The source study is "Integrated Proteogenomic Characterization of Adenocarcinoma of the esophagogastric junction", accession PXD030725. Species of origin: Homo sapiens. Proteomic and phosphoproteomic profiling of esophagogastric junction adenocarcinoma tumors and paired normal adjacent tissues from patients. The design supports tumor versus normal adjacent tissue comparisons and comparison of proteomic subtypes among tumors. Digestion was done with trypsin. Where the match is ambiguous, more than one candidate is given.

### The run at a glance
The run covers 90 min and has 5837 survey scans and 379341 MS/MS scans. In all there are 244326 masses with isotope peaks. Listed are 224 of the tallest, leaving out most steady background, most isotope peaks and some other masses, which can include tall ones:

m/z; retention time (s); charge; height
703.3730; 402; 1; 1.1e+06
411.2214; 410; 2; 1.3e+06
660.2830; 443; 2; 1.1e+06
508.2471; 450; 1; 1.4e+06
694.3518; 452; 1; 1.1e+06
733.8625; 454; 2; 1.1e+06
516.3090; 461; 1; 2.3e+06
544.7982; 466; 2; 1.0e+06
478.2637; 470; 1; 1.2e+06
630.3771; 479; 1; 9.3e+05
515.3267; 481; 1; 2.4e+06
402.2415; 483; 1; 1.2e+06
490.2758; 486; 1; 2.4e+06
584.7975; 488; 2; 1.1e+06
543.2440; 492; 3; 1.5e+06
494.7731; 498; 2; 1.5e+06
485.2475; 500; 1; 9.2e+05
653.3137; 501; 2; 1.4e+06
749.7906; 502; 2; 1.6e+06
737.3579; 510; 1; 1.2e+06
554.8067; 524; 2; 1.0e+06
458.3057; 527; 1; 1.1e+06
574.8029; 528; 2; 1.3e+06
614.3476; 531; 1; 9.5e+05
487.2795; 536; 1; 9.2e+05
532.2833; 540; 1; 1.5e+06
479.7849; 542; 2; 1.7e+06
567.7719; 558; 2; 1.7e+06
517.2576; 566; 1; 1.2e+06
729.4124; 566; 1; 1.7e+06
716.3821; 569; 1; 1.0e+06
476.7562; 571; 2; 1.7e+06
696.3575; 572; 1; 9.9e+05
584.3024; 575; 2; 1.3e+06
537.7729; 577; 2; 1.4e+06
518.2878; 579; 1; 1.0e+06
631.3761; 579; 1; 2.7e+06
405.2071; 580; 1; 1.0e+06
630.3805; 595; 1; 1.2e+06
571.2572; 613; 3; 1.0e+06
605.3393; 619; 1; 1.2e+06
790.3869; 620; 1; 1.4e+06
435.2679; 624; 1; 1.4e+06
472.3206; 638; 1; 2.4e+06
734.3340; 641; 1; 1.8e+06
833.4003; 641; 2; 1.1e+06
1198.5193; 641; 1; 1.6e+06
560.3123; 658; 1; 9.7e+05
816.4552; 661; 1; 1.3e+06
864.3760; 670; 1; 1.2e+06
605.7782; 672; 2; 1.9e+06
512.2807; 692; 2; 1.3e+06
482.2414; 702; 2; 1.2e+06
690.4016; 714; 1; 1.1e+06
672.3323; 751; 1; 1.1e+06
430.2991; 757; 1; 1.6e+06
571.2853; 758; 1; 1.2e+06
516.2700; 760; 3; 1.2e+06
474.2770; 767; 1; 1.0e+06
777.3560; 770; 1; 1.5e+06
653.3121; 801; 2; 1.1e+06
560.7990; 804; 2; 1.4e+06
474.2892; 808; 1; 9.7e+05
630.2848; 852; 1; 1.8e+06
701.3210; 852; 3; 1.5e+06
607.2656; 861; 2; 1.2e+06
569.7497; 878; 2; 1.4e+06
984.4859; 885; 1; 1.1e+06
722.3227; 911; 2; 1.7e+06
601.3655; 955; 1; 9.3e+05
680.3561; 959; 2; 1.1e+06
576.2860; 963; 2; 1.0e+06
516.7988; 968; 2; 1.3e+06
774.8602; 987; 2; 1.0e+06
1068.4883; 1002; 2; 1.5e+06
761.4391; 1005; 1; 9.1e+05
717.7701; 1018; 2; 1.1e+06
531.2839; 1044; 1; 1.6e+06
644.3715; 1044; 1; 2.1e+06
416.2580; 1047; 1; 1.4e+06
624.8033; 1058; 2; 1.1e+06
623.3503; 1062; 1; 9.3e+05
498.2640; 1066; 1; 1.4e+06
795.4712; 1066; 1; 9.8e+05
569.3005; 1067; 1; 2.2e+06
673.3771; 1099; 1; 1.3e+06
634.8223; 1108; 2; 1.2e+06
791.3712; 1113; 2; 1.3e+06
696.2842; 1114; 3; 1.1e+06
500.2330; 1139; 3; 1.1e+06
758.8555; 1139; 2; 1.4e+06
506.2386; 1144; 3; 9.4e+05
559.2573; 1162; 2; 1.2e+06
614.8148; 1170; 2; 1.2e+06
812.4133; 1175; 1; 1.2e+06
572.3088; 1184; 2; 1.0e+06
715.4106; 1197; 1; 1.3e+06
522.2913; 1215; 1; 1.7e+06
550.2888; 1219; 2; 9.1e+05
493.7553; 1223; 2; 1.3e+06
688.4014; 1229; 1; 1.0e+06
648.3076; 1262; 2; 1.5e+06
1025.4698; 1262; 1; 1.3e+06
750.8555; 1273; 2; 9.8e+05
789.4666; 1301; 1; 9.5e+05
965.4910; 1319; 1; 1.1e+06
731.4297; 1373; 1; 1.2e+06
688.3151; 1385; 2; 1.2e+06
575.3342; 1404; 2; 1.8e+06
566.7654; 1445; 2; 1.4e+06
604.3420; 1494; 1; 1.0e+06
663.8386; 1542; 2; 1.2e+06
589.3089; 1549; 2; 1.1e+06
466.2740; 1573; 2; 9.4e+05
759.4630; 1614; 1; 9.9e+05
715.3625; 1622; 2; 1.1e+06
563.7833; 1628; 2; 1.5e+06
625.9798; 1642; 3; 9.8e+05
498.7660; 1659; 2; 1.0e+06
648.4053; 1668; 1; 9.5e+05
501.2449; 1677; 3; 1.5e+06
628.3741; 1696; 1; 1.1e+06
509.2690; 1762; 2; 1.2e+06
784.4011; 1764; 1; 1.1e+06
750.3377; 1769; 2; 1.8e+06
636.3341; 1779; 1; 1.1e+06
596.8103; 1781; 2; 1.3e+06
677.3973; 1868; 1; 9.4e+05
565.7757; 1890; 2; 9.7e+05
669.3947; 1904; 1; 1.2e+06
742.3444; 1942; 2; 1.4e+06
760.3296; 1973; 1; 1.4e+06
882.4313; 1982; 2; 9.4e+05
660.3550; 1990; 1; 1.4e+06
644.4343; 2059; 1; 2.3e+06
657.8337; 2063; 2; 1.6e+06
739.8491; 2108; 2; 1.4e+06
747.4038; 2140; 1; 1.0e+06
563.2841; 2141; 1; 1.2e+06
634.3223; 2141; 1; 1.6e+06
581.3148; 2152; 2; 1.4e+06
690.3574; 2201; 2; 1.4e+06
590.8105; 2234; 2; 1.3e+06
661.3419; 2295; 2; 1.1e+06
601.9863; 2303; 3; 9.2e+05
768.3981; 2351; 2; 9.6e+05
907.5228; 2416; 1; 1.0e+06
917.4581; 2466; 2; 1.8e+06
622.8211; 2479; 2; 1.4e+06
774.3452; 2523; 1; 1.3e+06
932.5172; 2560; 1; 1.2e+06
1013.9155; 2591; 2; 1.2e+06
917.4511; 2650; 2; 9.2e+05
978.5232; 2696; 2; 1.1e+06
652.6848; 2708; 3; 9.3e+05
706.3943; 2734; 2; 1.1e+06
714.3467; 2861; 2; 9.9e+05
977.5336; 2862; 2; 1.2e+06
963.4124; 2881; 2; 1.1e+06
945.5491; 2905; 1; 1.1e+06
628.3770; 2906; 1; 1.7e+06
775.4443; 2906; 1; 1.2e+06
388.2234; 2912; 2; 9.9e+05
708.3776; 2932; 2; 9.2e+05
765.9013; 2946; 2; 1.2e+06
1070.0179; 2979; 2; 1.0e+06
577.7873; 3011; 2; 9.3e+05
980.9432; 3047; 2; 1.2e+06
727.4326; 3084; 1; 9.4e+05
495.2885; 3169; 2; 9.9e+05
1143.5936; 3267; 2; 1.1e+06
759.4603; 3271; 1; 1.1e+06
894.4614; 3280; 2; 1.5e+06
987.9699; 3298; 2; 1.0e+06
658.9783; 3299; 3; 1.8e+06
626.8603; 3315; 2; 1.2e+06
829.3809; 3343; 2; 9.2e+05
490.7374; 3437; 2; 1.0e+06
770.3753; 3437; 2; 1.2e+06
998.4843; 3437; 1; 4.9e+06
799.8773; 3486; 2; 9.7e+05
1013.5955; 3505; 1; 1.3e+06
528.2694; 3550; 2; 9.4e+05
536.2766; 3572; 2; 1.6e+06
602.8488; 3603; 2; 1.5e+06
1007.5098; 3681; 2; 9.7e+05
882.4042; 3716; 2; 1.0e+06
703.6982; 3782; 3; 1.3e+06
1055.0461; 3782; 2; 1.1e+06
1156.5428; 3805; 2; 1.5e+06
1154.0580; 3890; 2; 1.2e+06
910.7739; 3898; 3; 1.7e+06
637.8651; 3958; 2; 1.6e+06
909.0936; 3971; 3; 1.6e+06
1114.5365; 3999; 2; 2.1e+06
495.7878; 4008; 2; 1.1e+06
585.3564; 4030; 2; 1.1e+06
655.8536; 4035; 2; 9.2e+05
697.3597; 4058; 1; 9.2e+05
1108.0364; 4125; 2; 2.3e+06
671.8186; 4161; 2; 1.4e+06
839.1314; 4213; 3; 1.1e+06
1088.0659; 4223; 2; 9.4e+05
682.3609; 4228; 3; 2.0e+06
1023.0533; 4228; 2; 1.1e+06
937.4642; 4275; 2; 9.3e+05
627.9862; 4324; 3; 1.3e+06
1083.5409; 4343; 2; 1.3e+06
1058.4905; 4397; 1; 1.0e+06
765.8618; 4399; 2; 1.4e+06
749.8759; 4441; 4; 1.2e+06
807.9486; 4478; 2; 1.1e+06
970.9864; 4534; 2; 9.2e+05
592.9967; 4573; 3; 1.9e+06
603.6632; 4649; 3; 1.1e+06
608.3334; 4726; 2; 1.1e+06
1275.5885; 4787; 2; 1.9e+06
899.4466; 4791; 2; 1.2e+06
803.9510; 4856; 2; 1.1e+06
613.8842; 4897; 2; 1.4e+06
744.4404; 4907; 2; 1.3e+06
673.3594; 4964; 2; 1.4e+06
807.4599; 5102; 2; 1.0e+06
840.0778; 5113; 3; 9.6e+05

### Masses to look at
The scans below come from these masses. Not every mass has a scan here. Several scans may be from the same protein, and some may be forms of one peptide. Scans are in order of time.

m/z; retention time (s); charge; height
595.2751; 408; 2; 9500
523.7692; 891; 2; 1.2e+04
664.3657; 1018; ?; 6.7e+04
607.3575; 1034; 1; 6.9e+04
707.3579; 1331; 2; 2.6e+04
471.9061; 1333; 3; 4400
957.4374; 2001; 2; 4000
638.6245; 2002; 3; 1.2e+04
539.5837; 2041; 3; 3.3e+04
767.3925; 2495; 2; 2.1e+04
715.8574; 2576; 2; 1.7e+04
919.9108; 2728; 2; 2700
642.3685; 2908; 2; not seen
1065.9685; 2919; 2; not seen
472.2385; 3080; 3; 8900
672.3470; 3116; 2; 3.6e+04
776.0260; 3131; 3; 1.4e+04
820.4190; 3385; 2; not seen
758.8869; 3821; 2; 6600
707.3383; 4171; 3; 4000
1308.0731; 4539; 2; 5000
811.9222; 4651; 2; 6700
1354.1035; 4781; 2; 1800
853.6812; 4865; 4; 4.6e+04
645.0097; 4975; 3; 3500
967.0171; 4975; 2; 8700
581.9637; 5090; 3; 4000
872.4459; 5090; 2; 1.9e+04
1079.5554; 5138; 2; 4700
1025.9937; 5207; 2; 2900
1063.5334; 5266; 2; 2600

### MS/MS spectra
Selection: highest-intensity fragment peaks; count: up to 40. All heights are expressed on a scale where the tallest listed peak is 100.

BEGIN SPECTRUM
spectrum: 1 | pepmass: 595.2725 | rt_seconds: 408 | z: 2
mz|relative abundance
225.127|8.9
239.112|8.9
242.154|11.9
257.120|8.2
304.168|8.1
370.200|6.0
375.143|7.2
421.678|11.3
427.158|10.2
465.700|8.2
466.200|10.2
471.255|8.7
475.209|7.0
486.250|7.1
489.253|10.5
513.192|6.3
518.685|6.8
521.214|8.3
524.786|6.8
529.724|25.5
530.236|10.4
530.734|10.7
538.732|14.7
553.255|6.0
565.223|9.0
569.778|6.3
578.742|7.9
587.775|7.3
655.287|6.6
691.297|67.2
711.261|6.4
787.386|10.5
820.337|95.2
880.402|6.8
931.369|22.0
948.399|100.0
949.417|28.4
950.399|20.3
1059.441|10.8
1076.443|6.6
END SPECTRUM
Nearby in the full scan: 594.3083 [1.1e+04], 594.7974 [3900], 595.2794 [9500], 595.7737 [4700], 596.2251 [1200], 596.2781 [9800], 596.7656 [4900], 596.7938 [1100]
Assignment: LQQEGSENER (confidence 90%)
From: Protein Hook homolog 1 (HOOK1, Q9UJC3)
Assignments: b2-17 = 225.127, b2 = 242.154, y8-18^2 = 465.700, y9-18^2 = 529.724, y9^2 = 538.732, y6 = 691.297, y7 = 820.337, y8-17 = 931.369, y8 = 948.399, y9-17 = 1059.441, y9 = 1076.443

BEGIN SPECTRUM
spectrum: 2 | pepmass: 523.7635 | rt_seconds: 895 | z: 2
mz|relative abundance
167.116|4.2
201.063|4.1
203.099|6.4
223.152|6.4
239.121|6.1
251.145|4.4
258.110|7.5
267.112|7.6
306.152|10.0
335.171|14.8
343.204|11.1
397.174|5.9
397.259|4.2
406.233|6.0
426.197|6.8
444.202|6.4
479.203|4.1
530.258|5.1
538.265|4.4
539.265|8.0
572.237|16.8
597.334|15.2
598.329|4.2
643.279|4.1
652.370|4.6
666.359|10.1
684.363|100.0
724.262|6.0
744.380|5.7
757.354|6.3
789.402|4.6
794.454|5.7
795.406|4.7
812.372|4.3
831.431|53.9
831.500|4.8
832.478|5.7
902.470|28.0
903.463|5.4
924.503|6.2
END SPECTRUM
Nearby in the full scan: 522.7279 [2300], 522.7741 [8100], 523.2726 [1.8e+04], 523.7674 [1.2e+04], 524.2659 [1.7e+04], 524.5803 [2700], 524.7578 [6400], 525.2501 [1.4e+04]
Assignment: GSAFSAEHLK (confidence 99%)
From: UV radiation resistance-associated gene protein (UVRAG, Q9P2Y5)
Assignments: y3 = 397.259, y5 = 597.334, y6-18 = 666.359, y6 = 684.363, y7 = 831.431, y8 = 902.470

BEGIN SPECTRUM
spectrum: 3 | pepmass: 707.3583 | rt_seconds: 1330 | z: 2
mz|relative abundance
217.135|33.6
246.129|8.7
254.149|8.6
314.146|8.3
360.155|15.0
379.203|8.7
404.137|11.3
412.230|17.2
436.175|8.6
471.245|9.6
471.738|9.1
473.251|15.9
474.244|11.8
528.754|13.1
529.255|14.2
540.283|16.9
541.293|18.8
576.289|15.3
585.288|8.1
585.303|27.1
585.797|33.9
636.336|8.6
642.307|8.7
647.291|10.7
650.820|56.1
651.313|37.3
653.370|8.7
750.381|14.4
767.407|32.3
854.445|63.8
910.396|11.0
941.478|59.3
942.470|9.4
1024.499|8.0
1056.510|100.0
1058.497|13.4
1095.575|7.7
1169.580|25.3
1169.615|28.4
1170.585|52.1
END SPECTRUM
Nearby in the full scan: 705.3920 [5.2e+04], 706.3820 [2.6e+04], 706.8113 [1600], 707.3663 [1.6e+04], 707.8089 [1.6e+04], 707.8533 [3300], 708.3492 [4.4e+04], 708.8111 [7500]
Assignment: IMLDSSNLQHQK (confidence 99%)
From: Exosome complex exonuclease RRP44 (DIS3, Q9Y2L1)
Assignments: a2 = 217.135, DSSN internal = 404.137, y3 = 412.230, y8^2 = 471.245, b4 = 473.251, y9^2 = 528.754, y9^2 iso1 = 529.255, y4 = 540.283, y10-18^2 = 576.289, y10^2 = 585.303, y5-17 = 636.336, y11-17^2 = 642.307, y11^2 = 650.820, y5 = 653.370, y6-17 = 750.381, y6 = 767.407, y7 = 854.445, y8 = 941.478, y9 = 1056.510, y10 = 1169.580

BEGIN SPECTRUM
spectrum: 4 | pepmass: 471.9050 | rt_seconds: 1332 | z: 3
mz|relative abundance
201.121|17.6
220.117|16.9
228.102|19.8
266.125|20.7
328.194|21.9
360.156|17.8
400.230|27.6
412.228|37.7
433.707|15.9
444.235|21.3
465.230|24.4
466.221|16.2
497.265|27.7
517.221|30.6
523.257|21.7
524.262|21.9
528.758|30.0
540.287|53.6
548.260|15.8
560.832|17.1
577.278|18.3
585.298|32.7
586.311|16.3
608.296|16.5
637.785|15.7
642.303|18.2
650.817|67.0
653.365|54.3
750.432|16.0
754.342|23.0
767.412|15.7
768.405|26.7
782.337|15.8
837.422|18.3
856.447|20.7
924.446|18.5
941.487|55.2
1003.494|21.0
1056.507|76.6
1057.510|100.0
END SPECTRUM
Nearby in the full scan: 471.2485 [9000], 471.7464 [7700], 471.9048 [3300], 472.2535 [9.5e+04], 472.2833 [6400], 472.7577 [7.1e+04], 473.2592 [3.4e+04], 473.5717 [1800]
Same neutral mass as scan 3, at another charge and at about the same time. The peaks in common include that scan's y3, y4, y5, y6, y9, y9^2, y10^2 and y11^2.
Assignment: IMLDSSNLQHQK (confidence 99%)
From: Exosome complex exonuclease RRP44 (DIS3, Q9Y2L1)
Assignments: QH internal = 266.125, MLD internal = 360.156, y3 = 412.228, y4-17 = 523.257, y9^2 = 528.758, y4 = 540.287, y10^2 = 585.298, y11-17^2 = 642.303, y11^2 = 650.817, y5 = 653.365, y6 = 767.412, y7-17 = 837.422, y8-17 = 924.446, y9 = 1056.507, y9 iso1 = 1057.510

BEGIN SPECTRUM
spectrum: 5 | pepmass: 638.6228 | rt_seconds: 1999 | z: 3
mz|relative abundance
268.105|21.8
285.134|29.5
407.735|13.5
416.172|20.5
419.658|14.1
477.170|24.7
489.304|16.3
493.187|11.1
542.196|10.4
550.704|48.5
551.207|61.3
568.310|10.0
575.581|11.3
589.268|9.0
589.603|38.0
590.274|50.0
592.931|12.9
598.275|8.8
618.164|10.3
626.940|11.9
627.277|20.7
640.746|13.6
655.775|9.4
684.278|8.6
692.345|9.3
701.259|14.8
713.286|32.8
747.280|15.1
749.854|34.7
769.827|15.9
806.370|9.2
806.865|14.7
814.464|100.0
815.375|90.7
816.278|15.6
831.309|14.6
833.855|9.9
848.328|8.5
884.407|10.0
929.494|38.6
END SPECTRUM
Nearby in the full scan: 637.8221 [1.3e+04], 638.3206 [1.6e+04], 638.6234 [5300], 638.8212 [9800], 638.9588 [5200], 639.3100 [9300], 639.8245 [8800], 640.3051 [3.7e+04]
Assignment: FHMDSETHDPIDLQTK (confidence 99%)
From: Exosome complex exonuclease RRP44 (DIS3, Q9Y2L1)
Assignments: b2 = 285.134, y7^2 = 407.735, b3 = 416.172, y4 = 489.304, b8^2 = 493.187, b9^2 = 550.704, b9^2 iso1 = 551.207, y15^3 = 589.603, b11^2 = 655.775, y12^2 = 692.345, b12^2 = 713.286, b6 = 747.280, y13^2 = 749.854, b13^2 = 769.827, y14-18^2 = 806.370, y14-17^2 = 806.865, y7 = 814.464, y14^2 = 815.375, b14^2 = 833.855, b7 = 848.328, y8 = 929.494

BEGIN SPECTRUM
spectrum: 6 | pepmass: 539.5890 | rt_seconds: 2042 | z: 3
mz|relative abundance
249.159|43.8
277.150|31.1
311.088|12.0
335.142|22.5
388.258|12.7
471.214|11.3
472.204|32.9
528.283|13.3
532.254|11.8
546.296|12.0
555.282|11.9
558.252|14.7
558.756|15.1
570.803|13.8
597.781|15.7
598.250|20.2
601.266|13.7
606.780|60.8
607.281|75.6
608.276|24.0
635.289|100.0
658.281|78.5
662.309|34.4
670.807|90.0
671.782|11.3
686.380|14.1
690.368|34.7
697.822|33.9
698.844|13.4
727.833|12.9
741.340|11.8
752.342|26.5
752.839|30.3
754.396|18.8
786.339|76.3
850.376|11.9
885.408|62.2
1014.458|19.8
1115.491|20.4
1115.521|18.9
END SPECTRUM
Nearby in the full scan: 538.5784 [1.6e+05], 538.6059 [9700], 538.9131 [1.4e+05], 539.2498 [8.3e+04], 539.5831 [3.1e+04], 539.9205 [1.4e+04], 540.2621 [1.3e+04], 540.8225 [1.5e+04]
Assignment: LYAGPTEVQWHC[+57.0215]R (confidence 99%)
From: Bifunctional 3'-phosphoadenosine 5'-phosphosulfate synthase 2 (PAPSS2, O95340)
Assignments: a2 = 249.159, b2 = 277.150, y2 = 335.142, y3 = 472.204, y8^2 = 558.252, y8^2 iso1 = 558.756, y9^2 = 606.780, y9^2 iso1 = 607.281, y10^2 = 635.289, y4 = 658.281, y11^2 = 670.807, y12^2 = 752.342, y12^2 iso1 = 752.839, y5 = 786.339, y6 = 885.408, y7 = 1014.458, y8 = 1115.491

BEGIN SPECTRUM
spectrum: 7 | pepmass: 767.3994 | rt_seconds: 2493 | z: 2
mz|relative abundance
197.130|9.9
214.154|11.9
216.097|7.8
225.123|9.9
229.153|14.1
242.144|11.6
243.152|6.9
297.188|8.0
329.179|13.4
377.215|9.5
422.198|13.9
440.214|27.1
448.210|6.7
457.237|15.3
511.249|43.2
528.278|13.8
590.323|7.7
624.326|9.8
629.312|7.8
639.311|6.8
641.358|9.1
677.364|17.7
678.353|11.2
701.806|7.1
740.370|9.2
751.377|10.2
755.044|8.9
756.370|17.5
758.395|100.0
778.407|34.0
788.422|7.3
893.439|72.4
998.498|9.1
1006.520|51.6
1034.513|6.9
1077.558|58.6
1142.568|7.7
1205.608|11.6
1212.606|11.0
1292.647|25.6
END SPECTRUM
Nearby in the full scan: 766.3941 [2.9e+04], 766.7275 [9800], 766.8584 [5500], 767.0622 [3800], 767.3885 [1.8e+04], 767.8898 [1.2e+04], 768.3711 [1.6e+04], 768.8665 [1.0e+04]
Assignment: QLSQALDTSNVMVK (confidence 99%)
From: Inverted formin-2 (INF2, Q27J81)
Assignments: a2 = 214.154, SQ internal = 216.097, b2-17 = 225.123, y2-17 = 229.153, b3 = 329.179, y3 = 377.215, b4-17 = 440.214, b4 = 457.237, b5-17 = 511.249, b5 = 528.278, y5 = 590.323, b6-17 = 624.326, b6 = 641.358, y6 = 677.364, b7 = 756.370, p-18^2 = 758.395, y7 = 778.407, y8 = 893.439, y9 = 1006.520, y10 = 1077.558, y11 = 1205.608, y12 = 1292.647

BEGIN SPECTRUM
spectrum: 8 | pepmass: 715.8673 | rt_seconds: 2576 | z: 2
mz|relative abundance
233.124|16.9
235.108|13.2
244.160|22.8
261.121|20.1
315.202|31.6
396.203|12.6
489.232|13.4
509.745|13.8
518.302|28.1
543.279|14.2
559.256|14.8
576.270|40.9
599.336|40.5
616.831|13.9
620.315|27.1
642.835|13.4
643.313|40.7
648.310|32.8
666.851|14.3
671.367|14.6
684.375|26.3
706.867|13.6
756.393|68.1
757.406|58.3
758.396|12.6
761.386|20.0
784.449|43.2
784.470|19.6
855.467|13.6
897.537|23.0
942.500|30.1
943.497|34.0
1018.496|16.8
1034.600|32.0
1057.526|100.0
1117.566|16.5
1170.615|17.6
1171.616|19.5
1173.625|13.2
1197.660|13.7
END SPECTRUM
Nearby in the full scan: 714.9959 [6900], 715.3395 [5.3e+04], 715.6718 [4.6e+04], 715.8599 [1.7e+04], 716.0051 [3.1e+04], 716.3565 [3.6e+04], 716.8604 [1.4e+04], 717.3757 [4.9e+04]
Assignment: M[+15.9949]LLDSVLTTHER (confidence 99%)
From: Large ribosomal subunit protein mL48 (MRPL48, Q96GC5)
Assignments: b4 = 489.232, b5 = 576.270, y5 = 643.313, p-18^2 = 706.867, y6 = 756.393, y7 = 855.467, y8 = 942.500, y8 iso1 = 943.497, y9 = 1057.526, y10 = 1170.615, y10 iso1 = 1171.616
Likely also present: AYYHLLEQVAPK (2+, m/z 716.38): b2 = 235.108, y3 = 315.202, b5 = 648.310, y6 = 671.367, y8 = 897.537, b8 = 1018.496, y9 = 1034.600, b9 = 1117.566, y10 = 1197.660

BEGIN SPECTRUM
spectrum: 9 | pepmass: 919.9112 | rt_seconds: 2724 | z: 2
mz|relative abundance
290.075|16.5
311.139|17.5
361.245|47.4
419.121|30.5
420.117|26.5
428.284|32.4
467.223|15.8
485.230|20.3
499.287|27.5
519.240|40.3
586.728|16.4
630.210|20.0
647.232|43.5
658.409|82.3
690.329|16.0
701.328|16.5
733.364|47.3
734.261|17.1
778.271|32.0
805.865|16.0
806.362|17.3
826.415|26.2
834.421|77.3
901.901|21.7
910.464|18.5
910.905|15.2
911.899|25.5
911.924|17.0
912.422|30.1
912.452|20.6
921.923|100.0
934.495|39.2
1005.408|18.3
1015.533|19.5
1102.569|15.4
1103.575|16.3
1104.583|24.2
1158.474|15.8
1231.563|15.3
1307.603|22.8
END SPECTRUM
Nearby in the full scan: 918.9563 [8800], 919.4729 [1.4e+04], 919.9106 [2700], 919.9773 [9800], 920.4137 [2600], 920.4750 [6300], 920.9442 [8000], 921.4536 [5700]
Assignment: C[+57.0215]EELDMQVTTLQDEK (confidence 99%)
From: Protein Hook homolog 1 (HOOK1, Q9UJC3)
Assignments: b2 = 290.075, b3 = 419.121, y4 = 519.240, b5 = 647.232, y6 = 733.364, b6 = 778.271, y7 = 834.421, p-18^2 = 910.905, b8 = 1005.408, y11 = 1307.603
Likely also present: SQIFSTASDNQPTVTIK (2+, m/z 918.96): y3 = 361.245, y6 = 658.409, y9 = 1015.533, y10 = 1102.569

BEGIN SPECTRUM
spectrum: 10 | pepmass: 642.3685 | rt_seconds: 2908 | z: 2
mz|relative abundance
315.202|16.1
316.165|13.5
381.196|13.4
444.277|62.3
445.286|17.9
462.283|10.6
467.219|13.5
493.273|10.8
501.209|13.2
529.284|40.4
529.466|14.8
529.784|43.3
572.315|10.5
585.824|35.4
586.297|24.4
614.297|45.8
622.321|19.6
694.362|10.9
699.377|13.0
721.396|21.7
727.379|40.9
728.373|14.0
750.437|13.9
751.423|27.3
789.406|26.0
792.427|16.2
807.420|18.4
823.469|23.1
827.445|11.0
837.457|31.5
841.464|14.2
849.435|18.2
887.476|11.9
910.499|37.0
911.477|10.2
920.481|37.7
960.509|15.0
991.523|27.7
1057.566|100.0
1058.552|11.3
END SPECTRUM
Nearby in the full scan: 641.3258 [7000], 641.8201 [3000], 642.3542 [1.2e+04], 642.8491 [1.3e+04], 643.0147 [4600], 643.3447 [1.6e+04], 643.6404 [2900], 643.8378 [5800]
Assignment: IIFSEHLPLSK (confidence 99%)
From: Exosome complex exonuclease RRP44 (DIS3, Q9Y2L1)
Assignments: y4 = 444.277, FSEH internal = 501.209, y9^2 = 529.284, y9^2 iso1 = 529.784, b5-18 = 572.315, y10^2 = 585.824, a6 = 699.377, b6 = 727.379, y7 = 823.469, y8 = 910.499, y9 = 1057.566

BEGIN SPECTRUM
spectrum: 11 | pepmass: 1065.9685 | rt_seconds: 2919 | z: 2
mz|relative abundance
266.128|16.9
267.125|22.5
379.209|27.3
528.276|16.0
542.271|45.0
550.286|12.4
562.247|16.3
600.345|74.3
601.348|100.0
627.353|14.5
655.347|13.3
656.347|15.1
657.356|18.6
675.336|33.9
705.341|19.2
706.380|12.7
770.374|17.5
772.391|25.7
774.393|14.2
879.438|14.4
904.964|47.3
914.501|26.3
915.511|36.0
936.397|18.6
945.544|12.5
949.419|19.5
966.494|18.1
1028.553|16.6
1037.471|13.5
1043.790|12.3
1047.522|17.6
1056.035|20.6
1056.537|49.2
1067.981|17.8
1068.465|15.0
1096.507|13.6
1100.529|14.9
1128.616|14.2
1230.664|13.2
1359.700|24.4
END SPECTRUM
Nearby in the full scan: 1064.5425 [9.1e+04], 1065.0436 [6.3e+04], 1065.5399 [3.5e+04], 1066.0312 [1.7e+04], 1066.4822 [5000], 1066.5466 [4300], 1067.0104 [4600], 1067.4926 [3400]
Assignment: FLGDELYEQSDEEQDSVK (confidence 60%); alternatively anything else (confidence 40%)
From: Putative lipid scramblase CLPTM1 (CLPTM1, O96005), if the peptide is right
Assignments: b5 = 562.247, b6 = 675.336, y6 = 705.341, y8 = 949.419

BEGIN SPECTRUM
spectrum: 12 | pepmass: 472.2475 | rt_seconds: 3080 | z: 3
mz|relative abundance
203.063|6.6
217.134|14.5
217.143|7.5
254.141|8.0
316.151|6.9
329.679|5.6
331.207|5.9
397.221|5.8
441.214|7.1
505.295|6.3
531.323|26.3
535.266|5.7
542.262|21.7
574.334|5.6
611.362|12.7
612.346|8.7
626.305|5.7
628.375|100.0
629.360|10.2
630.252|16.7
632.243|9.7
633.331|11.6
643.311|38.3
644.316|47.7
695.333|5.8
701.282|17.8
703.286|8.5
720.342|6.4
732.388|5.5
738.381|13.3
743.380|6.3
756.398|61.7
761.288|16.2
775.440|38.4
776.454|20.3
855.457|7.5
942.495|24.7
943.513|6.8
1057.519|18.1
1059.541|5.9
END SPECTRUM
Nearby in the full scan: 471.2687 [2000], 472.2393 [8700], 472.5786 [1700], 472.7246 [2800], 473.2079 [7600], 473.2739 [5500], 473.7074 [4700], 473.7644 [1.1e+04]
Compared with scan 8, the neutral mass is about 16.00 Da lighter. Shared peaks include that scan's y5, y6, y7, y8 and y9.
Assignment: MLLDSVLTTHER (confidence 99%)
From: Large ribosomal subunit protein mL48 (MRPL48, Q96GC5)
Assignments: a2 = 217.134, y3 = 441.214, y4 = 542.262, y11-18^2 = 633.331, y5 = 643.311, y6-18 = 738.381, y6 = 756.398, y7 = 855.457, y8 = 942.495, y9 = 1057.519

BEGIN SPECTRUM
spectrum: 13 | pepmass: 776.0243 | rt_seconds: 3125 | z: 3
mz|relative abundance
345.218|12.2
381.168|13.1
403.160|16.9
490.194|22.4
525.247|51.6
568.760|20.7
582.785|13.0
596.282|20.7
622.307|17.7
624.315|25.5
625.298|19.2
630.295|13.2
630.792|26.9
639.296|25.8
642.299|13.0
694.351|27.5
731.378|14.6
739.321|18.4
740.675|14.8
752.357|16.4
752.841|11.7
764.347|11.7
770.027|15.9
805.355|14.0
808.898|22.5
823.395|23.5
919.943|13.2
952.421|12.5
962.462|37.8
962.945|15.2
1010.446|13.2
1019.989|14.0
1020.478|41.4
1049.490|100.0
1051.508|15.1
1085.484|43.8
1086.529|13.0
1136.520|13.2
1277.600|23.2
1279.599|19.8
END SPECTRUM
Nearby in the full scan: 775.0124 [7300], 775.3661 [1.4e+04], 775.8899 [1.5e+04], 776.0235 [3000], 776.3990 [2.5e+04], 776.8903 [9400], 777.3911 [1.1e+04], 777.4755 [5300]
Assignment: VSPC[+57.0215]HSRQPSVISDASAAEGDR (confidence 30%); alternatively anything else (confidence 70%)
From: Kazrin (KAZN, Q674X7), if the peptide is right
Assignments: b9^2 = 525.247, b10^2 = 568.760, y13-18^2 = 630.295, y13-17^2 = 630.792, y13^2 = 639.296, p-18^3 = 770.027, b8 = 952.421, b20-17^2 = 1010.446, b9 = 1049.490, b10 = 1136.520, y13 = 1277.600

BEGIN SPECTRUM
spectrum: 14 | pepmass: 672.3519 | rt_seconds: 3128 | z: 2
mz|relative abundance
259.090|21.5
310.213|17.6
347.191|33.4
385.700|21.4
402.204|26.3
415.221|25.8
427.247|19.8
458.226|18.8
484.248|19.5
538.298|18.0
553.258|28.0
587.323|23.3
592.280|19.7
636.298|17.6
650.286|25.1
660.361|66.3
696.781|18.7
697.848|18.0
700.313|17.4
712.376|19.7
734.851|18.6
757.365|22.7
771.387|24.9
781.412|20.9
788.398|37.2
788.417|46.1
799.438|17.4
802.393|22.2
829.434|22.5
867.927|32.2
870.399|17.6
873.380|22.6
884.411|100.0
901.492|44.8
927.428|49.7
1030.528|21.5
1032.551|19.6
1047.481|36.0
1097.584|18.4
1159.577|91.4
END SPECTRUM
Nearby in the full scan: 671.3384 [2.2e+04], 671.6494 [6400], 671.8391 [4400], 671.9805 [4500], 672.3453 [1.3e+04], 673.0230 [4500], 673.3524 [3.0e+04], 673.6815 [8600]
Assignment: ALEELQEALAEK (confidence 99%)
From: Protein Hook homolog 1 (HOOK1, Q9UJC3)
Assignments: y3 = 347.191, y7-18^2 = 385.700, y6 = 660.361, y7-17 = 771.387, y7 = 788.417, y8 = 901.492, y9 = 1030.528, y10 = 1159.577

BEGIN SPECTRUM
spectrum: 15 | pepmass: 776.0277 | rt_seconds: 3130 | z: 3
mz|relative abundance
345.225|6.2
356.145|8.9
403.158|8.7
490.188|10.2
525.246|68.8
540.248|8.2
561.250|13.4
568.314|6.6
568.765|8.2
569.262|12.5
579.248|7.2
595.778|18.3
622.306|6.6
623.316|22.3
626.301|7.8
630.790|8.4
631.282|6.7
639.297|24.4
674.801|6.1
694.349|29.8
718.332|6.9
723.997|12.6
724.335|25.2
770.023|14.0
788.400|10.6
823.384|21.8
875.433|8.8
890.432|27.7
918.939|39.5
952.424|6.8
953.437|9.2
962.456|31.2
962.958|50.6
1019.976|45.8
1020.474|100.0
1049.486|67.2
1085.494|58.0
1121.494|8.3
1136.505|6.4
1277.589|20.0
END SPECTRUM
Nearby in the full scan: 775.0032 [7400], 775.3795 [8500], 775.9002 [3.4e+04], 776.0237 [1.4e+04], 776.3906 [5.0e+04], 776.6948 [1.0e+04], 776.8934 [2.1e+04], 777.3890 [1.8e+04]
Assignment: VSPC[+57.0215]HSRQPSVISDASAAEGDR (confidence 45%); alternatively DLNWNTWGMFTRDQPPGYK (confidence 5%); alternatively anything else (confidence 50%)
Another sequence also explains some of the peaks.
From: Kazrin (KAZN, Q674X7), if the peptide is right
Assignments for the leading candidate: b9^2 = 525.246, b10^2 = 568.765, y12^2 = 595.778, y13-17^2 = 630.790, y13^2 = 639.297, p-18^3 = 770.023, b17^2 = 890.432, b8 = 952.424, b9 = 1049.486, b10 = 1136.505, y13 = 1277.589

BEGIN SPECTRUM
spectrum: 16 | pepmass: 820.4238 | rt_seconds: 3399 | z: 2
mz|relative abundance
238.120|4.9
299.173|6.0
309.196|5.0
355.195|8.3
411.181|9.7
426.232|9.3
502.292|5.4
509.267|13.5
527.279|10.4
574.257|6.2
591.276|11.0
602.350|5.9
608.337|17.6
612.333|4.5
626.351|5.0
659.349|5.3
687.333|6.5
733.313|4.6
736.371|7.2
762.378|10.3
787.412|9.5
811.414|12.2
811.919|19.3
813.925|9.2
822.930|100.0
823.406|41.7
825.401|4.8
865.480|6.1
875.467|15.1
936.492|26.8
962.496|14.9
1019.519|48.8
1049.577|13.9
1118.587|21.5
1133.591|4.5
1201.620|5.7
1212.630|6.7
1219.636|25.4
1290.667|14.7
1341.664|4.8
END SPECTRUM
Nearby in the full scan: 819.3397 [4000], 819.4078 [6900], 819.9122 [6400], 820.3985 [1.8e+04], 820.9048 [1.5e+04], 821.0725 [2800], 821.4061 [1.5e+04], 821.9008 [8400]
Assignment: QGIEYILSNQGYVR (confidence 90%)
From: Inverted formin-2 (INF2, Q27J81)
Assignments: b3 = 299.173, b4-17 = 411.181, b5-17 = 574.257, b5 = 591.276, b6-17 = 687.333, y6 = 736.371, p-18^2 = 811.414, p-17^2 = 811.919, y7 = 823.406, y8 = 936.492, y9 = 1049.577, y10 = 1212.630, y11 = 1341.664

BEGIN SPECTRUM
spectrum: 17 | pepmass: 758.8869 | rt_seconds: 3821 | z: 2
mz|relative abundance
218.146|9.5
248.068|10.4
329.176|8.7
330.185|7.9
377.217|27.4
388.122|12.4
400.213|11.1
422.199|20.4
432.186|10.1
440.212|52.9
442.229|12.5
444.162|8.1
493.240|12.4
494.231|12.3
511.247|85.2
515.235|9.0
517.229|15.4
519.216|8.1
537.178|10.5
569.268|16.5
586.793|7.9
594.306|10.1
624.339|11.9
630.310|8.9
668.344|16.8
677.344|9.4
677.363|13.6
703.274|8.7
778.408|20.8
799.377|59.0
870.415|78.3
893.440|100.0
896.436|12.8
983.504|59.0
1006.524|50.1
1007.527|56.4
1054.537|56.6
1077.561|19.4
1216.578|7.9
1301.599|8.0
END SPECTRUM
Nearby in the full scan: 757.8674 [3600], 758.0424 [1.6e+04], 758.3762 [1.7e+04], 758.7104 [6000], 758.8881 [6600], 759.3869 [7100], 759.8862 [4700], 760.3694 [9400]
Against scan 7, this peptide measures about 17.03 Da lighter. Shared peaks include that scan's y3, y6, y7, y8, y9 and y10. Shifted by that mass: that scan's b4 to 440.212, b5 to 511.247, b6 to 624.339.
Assignment: [-17.0265]-QLSQALDTSNVMVK (confidence 90%)
From: Inverted formin-2 (INF2, Q27J81)
Assignments: VMV internal = 330.185, y3 = 377.217, b4-18 = 422.199, b4 = 440.212, b5-18 = 493.240, b5-17 = 494.231, b5 = 511.247, y11-18^2 = 594.306, b6 = 624.339, y6 = 677.363, y7 = 778.408, y8 = 893.440, y9 = 1006.524, y9 iso1 = 1007.527, y10 = 1077.561

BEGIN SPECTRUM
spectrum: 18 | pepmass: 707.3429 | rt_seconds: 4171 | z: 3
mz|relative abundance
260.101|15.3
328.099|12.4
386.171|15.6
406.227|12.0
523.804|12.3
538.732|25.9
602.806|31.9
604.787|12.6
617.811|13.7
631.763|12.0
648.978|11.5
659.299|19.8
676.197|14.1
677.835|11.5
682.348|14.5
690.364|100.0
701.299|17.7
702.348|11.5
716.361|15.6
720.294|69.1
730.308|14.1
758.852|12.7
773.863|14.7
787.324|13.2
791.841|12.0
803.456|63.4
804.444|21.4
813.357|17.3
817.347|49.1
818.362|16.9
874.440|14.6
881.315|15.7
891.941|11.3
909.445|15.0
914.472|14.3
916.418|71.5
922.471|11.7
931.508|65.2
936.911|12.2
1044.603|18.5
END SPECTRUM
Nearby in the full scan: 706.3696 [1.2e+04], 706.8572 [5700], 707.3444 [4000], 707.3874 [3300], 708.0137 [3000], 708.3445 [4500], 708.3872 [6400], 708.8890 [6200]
Assignment: FGRDEDPVC[+57.0215]LQLDDILSK (confidence 90%)
From: Thioredoxin-like protein 4B (TXNL4B, Q9NX01)
Assignments: b9^2 = 538.732, y10^2 = 602.806, b11^2 = 659.299, y6 = 690.364, b6 = 720.294, y7 = 803.456, b7 = 817.347, y8-17 = 914.472, b8 = 916.418, y8 = 931.508, y9 = 1044.603

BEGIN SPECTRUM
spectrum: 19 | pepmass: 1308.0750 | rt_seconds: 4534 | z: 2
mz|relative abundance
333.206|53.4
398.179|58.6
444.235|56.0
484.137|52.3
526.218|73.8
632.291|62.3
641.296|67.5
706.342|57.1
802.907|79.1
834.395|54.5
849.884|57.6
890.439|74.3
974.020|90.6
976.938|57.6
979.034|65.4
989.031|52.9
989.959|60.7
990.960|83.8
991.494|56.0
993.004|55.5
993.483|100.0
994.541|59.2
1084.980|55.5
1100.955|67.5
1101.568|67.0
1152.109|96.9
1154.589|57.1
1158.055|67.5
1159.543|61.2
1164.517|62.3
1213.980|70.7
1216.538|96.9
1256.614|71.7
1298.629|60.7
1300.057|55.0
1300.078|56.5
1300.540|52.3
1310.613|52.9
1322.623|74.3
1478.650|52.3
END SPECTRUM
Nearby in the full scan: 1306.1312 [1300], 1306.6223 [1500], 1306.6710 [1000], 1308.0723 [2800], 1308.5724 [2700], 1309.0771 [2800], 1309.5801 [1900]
Assignment: SPWNFLGDELYEQSDEEQDSVK (confidence 90%)
From: Putative lipid scramblase CLPTM1 (CLPTM1, O96005)
Assignments: b5 = 632.291, y7 = 834.395, y14^2 = 849.884, y10 = 1164.517, b11 = 1322.623

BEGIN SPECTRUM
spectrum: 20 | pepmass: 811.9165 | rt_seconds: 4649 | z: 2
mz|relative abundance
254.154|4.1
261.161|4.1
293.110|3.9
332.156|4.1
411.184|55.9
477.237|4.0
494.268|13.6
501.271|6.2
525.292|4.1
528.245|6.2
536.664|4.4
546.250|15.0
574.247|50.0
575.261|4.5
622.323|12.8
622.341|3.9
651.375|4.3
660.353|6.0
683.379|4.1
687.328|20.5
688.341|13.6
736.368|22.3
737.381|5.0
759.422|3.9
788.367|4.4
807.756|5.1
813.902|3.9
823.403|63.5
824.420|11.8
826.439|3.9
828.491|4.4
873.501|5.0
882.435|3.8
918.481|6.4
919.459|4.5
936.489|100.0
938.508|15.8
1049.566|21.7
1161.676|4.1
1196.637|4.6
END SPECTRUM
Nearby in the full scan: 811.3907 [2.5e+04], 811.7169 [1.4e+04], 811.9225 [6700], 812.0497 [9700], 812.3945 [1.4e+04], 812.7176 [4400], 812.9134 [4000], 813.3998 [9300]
Against scan 16, the neutral mass is about 17.01 Da lighter. Shared peaks include scan 16's y6, y7, y8 and y9.
Assignment: [-17.0265]-QGIEYILSNQGYVR (confidence 99%)
From: Inverted formin-2 (INF2, Q27J81)
Assignments: EY internal = 293.110, b4 = 411.184, y4-17 = 477.237, y4 = 494.268, y9^2 = 525.292, a5 = 546.250, b5 = 574.247, y5 = 622.323, b6 = 687.328, y6 = 736.368, y7 = 823.403, y8-18 = 918.481, y8-17 = 919.459, y8 = 936.489, y9 = 1049.566

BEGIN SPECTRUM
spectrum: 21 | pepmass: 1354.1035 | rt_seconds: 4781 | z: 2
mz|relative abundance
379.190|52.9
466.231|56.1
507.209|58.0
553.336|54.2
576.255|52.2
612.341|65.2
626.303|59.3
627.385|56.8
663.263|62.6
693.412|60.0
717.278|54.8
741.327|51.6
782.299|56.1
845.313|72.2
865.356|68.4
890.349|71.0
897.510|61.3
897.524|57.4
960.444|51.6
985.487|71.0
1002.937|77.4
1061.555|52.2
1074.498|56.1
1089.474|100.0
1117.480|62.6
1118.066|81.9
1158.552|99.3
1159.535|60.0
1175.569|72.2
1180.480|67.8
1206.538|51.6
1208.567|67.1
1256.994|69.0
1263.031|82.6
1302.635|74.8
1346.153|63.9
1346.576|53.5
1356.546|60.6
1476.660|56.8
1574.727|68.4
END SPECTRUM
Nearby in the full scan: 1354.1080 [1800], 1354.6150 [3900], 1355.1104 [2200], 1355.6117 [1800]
Assignment: ELADYLC[+57.0215]EDAQQLSLEDTFSTMK (confidence 60%); alternatively anything else (confidence 40%)
From: Inverted formin-2 (INF2, Q27J81), if the peptide is right
Assignments: y4 = 466.231, y10 = 1158.552, b10 = 1180.480

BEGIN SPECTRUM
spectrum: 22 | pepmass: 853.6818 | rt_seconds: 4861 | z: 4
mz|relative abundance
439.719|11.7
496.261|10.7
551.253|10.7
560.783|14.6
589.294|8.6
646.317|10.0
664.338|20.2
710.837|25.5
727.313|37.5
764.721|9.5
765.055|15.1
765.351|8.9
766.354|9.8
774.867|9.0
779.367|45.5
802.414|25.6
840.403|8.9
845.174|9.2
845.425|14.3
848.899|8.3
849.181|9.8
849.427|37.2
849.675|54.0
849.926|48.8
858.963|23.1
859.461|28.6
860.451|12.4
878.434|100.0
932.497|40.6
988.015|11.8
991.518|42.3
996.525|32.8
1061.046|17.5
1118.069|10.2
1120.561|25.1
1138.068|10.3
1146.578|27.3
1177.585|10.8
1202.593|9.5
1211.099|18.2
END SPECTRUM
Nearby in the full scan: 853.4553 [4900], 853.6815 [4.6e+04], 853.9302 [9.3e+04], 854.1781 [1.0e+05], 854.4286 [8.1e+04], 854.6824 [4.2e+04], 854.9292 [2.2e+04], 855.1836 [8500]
Assignment: unidentified

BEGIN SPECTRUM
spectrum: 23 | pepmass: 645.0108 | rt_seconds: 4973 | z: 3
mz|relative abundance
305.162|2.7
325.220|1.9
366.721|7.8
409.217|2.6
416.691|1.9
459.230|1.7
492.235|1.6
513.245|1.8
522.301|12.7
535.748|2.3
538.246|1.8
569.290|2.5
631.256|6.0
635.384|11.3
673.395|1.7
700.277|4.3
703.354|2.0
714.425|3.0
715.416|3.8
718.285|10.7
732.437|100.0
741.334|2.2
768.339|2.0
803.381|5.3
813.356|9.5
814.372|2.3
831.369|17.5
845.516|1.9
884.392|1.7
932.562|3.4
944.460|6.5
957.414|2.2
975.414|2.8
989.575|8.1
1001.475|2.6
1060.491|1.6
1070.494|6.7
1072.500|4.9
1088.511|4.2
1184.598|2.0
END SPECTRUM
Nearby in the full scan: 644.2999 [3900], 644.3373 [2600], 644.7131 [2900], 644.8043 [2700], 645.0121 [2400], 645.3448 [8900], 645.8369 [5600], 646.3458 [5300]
Assignment: DEKEESILGSIPLLSFR (confidence 99%)
From: Pleckstrin homology domain-containing family A member 6 (PLEKHA6, Q9Y2H5)
Assignments: y2-17 = 305.162, y6^2 = 366.721, y3 = 409.217, b9-18^2 = 492.235, y4 = 522.301, b10-18^2 = 535.748, b5 = 631.256, y5 = 635.384, b6-18 = 700.277, y6-18 = 714.425, y6-17 = 715.416, b6 = 718.285, y6 = 732.437, b7-18 = 813.356, b7 = 831.369, y7 = 845.516, y8 = 932.562, b8 = 944.460, y9 = 989.575, b9 = 1001.475, b10-18 = 1070.494, b10 = 1088.511

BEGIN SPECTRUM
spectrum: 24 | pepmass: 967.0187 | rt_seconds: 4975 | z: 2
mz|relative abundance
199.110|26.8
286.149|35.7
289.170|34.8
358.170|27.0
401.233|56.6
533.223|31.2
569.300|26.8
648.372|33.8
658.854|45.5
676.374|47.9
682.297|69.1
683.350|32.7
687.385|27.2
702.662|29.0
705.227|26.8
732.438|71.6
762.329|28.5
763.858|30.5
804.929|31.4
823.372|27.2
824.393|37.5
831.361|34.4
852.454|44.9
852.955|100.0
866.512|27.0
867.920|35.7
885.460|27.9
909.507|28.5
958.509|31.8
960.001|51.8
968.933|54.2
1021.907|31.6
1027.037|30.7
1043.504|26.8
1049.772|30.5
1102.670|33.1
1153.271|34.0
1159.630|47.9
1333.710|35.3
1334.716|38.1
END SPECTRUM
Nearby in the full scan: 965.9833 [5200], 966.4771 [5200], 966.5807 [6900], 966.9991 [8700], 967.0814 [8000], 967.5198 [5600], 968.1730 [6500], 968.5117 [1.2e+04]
Assignment: DEKEESILGSIPLLSFR (confidence 60%); alternatively anything else (confidence 40%)
From: Pleckstrin homology domain-containing family A member 6 (PLEKHA6, Q9Y2H5), if the peptide is right
Assignments: y6 = 732.438, b7 = 831.361, y16^2 = 909.507, p-17^2 = 958.509, y10 = 1102.670

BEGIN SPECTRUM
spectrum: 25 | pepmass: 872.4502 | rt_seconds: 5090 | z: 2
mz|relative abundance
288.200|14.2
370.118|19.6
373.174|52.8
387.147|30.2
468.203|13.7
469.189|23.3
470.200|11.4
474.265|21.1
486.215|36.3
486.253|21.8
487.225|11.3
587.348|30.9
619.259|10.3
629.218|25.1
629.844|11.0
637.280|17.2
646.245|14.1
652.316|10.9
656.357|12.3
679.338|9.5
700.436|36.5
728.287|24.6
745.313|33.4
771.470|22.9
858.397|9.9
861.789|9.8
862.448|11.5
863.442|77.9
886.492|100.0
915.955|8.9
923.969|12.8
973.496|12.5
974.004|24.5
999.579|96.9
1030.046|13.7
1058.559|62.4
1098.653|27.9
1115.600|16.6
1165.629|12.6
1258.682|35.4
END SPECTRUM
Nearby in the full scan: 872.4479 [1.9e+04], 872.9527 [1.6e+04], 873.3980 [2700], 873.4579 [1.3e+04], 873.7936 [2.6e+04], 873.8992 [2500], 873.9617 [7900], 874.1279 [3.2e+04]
Assignment: QEEVC[+57.0215]VIDALLADIR (confidence 99%)
From: Inverted formin-2 (INF2, Q27J81)
Assignments: y2 = 288.200, b3-17 = 370.118, b3 = 387.147, b4-18 = 468.203, b4-17 = 469.189, y4 = 474.265, b4 = 486.215, y5 = 587.348, b5-17 = 629.218, y11^2 = 629.844, b5 = 646.245, y6 = 700.436, b6-17 = 728.287, b6 = 745.313, y7 = 771.470, b7 = 858.397, p-18^2 = 863.442, y8 = 886.492, y9 = 999.579, y10 = 1098.653, y11 = 1258.682

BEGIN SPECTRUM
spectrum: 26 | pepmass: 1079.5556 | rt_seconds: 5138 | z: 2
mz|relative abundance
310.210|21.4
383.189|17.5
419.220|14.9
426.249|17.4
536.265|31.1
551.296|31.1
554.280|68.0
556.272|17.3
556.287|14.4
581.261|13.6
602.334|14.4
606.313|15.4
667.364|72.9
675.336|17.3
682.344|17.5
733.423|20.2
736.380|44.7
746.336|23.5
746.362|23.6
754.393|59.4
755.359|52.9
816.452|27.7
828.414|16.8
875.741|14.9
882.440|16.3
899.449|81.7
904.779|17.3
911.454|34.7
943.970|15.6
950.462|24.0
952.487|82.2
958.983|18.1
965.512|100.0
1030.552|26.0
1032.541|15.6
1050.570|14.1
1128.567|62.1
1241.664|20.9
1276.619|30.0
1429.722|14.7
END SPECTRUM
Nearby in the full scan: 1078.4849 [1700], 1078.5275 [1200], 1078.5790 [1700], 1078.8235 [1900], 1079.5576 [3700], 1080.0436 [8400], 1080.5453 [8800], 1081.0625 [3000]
Assignment: [-17.0265]-QLLSELSYIYPIDLNEHK (confidence 90%)
From: UV radiation resistance-associated gene protein (UVRAG, Q9P2Y5)
Assignments: a3 = 310.210, b5-18 = 536.265, b5 = 554.280, y9-17^2 = 556.272, b6 = 667.364, PIDLNE internal = 682.344, b7-18 = 736.380, b7 = 754.393, y6 = 755.359, b8-18 = 899.449, y16-17^2 = 958.983, y8 = 965.512, b9 = 1030.552, y9 = 1128.567, y10 = 1241.664

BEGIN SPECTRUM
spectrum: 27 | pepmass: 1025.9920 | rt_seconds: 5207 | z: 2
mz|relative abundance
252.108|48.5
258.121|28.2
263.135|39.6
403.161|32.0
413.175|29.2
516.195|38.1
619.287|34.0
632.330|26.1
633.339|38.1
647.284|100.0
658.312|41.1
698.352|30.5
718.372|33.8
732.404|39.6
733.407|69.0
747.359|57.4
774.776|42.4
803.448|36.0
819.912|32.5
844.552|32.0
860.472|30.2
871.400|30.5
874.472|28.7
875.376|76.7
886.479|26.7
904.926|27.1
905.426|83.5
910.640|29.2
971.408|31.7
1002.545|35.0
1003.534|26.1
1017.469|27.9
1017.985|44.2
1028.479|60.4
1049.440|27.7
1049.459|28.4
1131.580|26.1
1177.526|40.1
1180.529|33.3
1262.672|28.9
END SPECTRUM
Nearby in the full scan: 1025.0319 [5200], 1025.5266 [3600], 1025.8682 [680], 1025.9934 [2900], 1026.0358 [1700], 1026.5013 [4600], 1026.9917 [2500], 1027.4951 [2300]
Assignment: IEC[+57.0215]MLLC[+57.0215]EGAAAVLDMVR (confidence 99%)
From: Inverted formin-2 (INF2, Q27J81)
Assignments: b3 = 403.161, b4-18 = 516.195, y5 = 633.339, b5 = 647.284, y6 = 732.404, y7 = 803.448, y8 = 874.472, y16^2 = 904.926, y10 = 1002.545, p-17^2 = 1017.469, b8 = 1049.440, y11 = 1131.580, b10 = 1177.526

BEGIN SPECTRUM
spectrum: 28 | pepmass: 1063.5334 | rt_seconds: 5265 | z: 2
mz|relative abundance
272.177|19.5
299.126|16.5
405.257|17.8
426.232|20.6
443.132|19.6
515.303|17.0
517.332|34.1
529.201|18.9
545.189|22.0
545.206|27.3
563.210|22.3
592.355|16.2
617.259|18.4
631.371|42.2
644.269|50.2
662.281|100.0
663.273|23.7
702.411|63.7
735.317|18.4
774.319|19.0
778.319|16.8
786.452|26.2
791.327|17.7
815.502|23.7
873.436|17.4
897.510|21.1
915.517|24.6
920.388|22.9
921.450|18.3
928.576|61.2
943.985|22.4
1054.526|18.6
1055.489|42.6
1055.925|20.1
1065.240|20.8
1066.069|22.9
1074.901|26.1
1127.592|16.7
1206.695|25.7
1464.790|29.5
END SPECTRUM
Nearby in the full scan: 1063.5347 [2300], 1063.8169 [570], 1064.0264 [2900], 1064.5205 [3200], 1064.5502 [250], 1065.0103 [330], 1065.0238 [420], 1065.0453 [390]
Assignment: ETNSMVEEFMLLANISVAK (confidence 99%)
From: Exosome complex exonuclease RRP44 (DIS3, Q9Y2L1)
Assignments: y5 = 517.332, b5-18 = 545.206, b5 = 563.210, y6 = 631.371, b6-18 = 644.269, b6 = 662.281, y7 = 702.411, b7 = 791.327, y8 = 815.502, y9 = 928.576, p-18^2 = 1054.526, y11 = 1206.695, y13 = 1464.790

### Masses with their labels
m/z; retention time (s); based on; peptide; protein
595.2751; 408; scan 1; LQQEGSENER; HOOK1
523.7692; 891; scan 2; GSAFSAEHLK; UVRAG
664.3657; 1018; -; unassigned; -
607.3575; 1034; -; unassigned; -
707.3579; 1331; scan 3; IMLDSSNLQHQK; DIS3
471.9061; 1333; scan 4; IMLDSSNLQHQK; DIS3
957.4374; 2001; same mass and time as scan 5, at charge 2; FHMDSETHDPIDLQTK; DIS3
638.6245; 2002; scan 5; FHMDSETHDPIDLQTK; DIS3
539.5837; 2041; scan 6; LYAGPTEVQWHC[+57.0215]R; PAPSS2
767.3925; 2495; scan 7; QLSQALDTSNVMVK; INF2
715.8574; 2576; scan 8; M[+15.9949]LLDSVLTTHER; MRPL48
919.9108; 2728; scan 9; C[+57.0215]EELDMQVTTLQDEK; HOOK1
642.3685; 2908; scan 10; IIFSEHLPLSK; DIS3
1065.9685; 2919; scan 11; FLGDELYEQSDEEQDSVK (uncertain); CLPTM1, if the peptide is right
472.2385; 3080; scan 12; MLLDSVLTTHER; MRPL48
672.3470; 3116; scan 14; ALEELQEALAEK; HOOK1
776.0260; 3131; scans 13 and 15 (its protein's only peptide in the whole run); VSPC[+57.0215]HSRQPSVISDASAAEGDR (only a guess); KAZN, if the peptide is right (rests on one peptide)
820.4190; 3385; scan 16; QGIEYILSNQGYVR; INF2
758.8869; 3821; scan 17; [-17.0265]-QLSQALDTSNVMVK; INF2
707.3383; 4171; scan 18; FGRDEDPVC[+57.0215]LQLDDILSK; TXNL4B
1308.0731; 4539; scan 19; SPWNFLGDELYEQSDEEQDSVK; CLPTM1
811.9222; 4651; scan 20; [-17.0265]-QGIEYILSNQGYVR; INF2
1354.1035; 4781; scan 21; ELADYLC[+57.0215]EDAQQLSLEDTFSTMK (uncertain); INF2, if the peptide is right
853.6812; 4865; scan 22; unassigned; -
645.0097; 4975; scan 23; DEKEESILGSIPLLSFR; PLEKHA6
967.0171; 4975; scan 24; DEKEESILGSIPLLSFR (uncertain); PLEKHA6, if the peptide is right
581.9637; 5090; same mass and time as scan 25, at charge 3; QEEVC[+57.0215]VIDALLADIR; INF2
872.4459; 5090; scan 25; QEEVC[+57.0215]VIDALLADIR; INF2
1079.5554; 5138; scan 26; [-17.0265]-QLLSELSYIYPIDLNEHK; UVRAG
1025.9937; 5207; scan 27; IEC[+57.0215]MLLC[+57.0215]EGAAAVLDMVR; INF2
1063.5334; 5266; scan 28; ETNSMVEEFMLLANISVAK; DIS3

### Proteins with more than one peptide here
- Scans 1, 9 and 14: 3 peptides of Protein Hook homolog 1 (HOOK1, Q9UJC3). These scans cover residues 183-194, 201-215 and 479-488 of its 728 residues.
- Scans 2 and 26: 2 peptides of UV radiation resistance-associated gene protein (UVRAG, Q9P2Y5). These scans cover residues 276-285 and 320-337 of its 699 residues.
- Scans 3, 4, 5, 10 and 28: 4 peptides of Exosome complex exonuclease RRP44 (DIS3, Q9Y2L1). These scans cover residues 226-236, 639-654, 658-676 and 911-922 of its 958 residues.
- Scans 7, 16, 17, 20, 25 and 27: 4 peptides of Inverted formin-2 (INF2, Q27J81). These scans cover residues 113-140, 718-735 and 967-981 of its 1249 residues. Scan 21 may belong here too.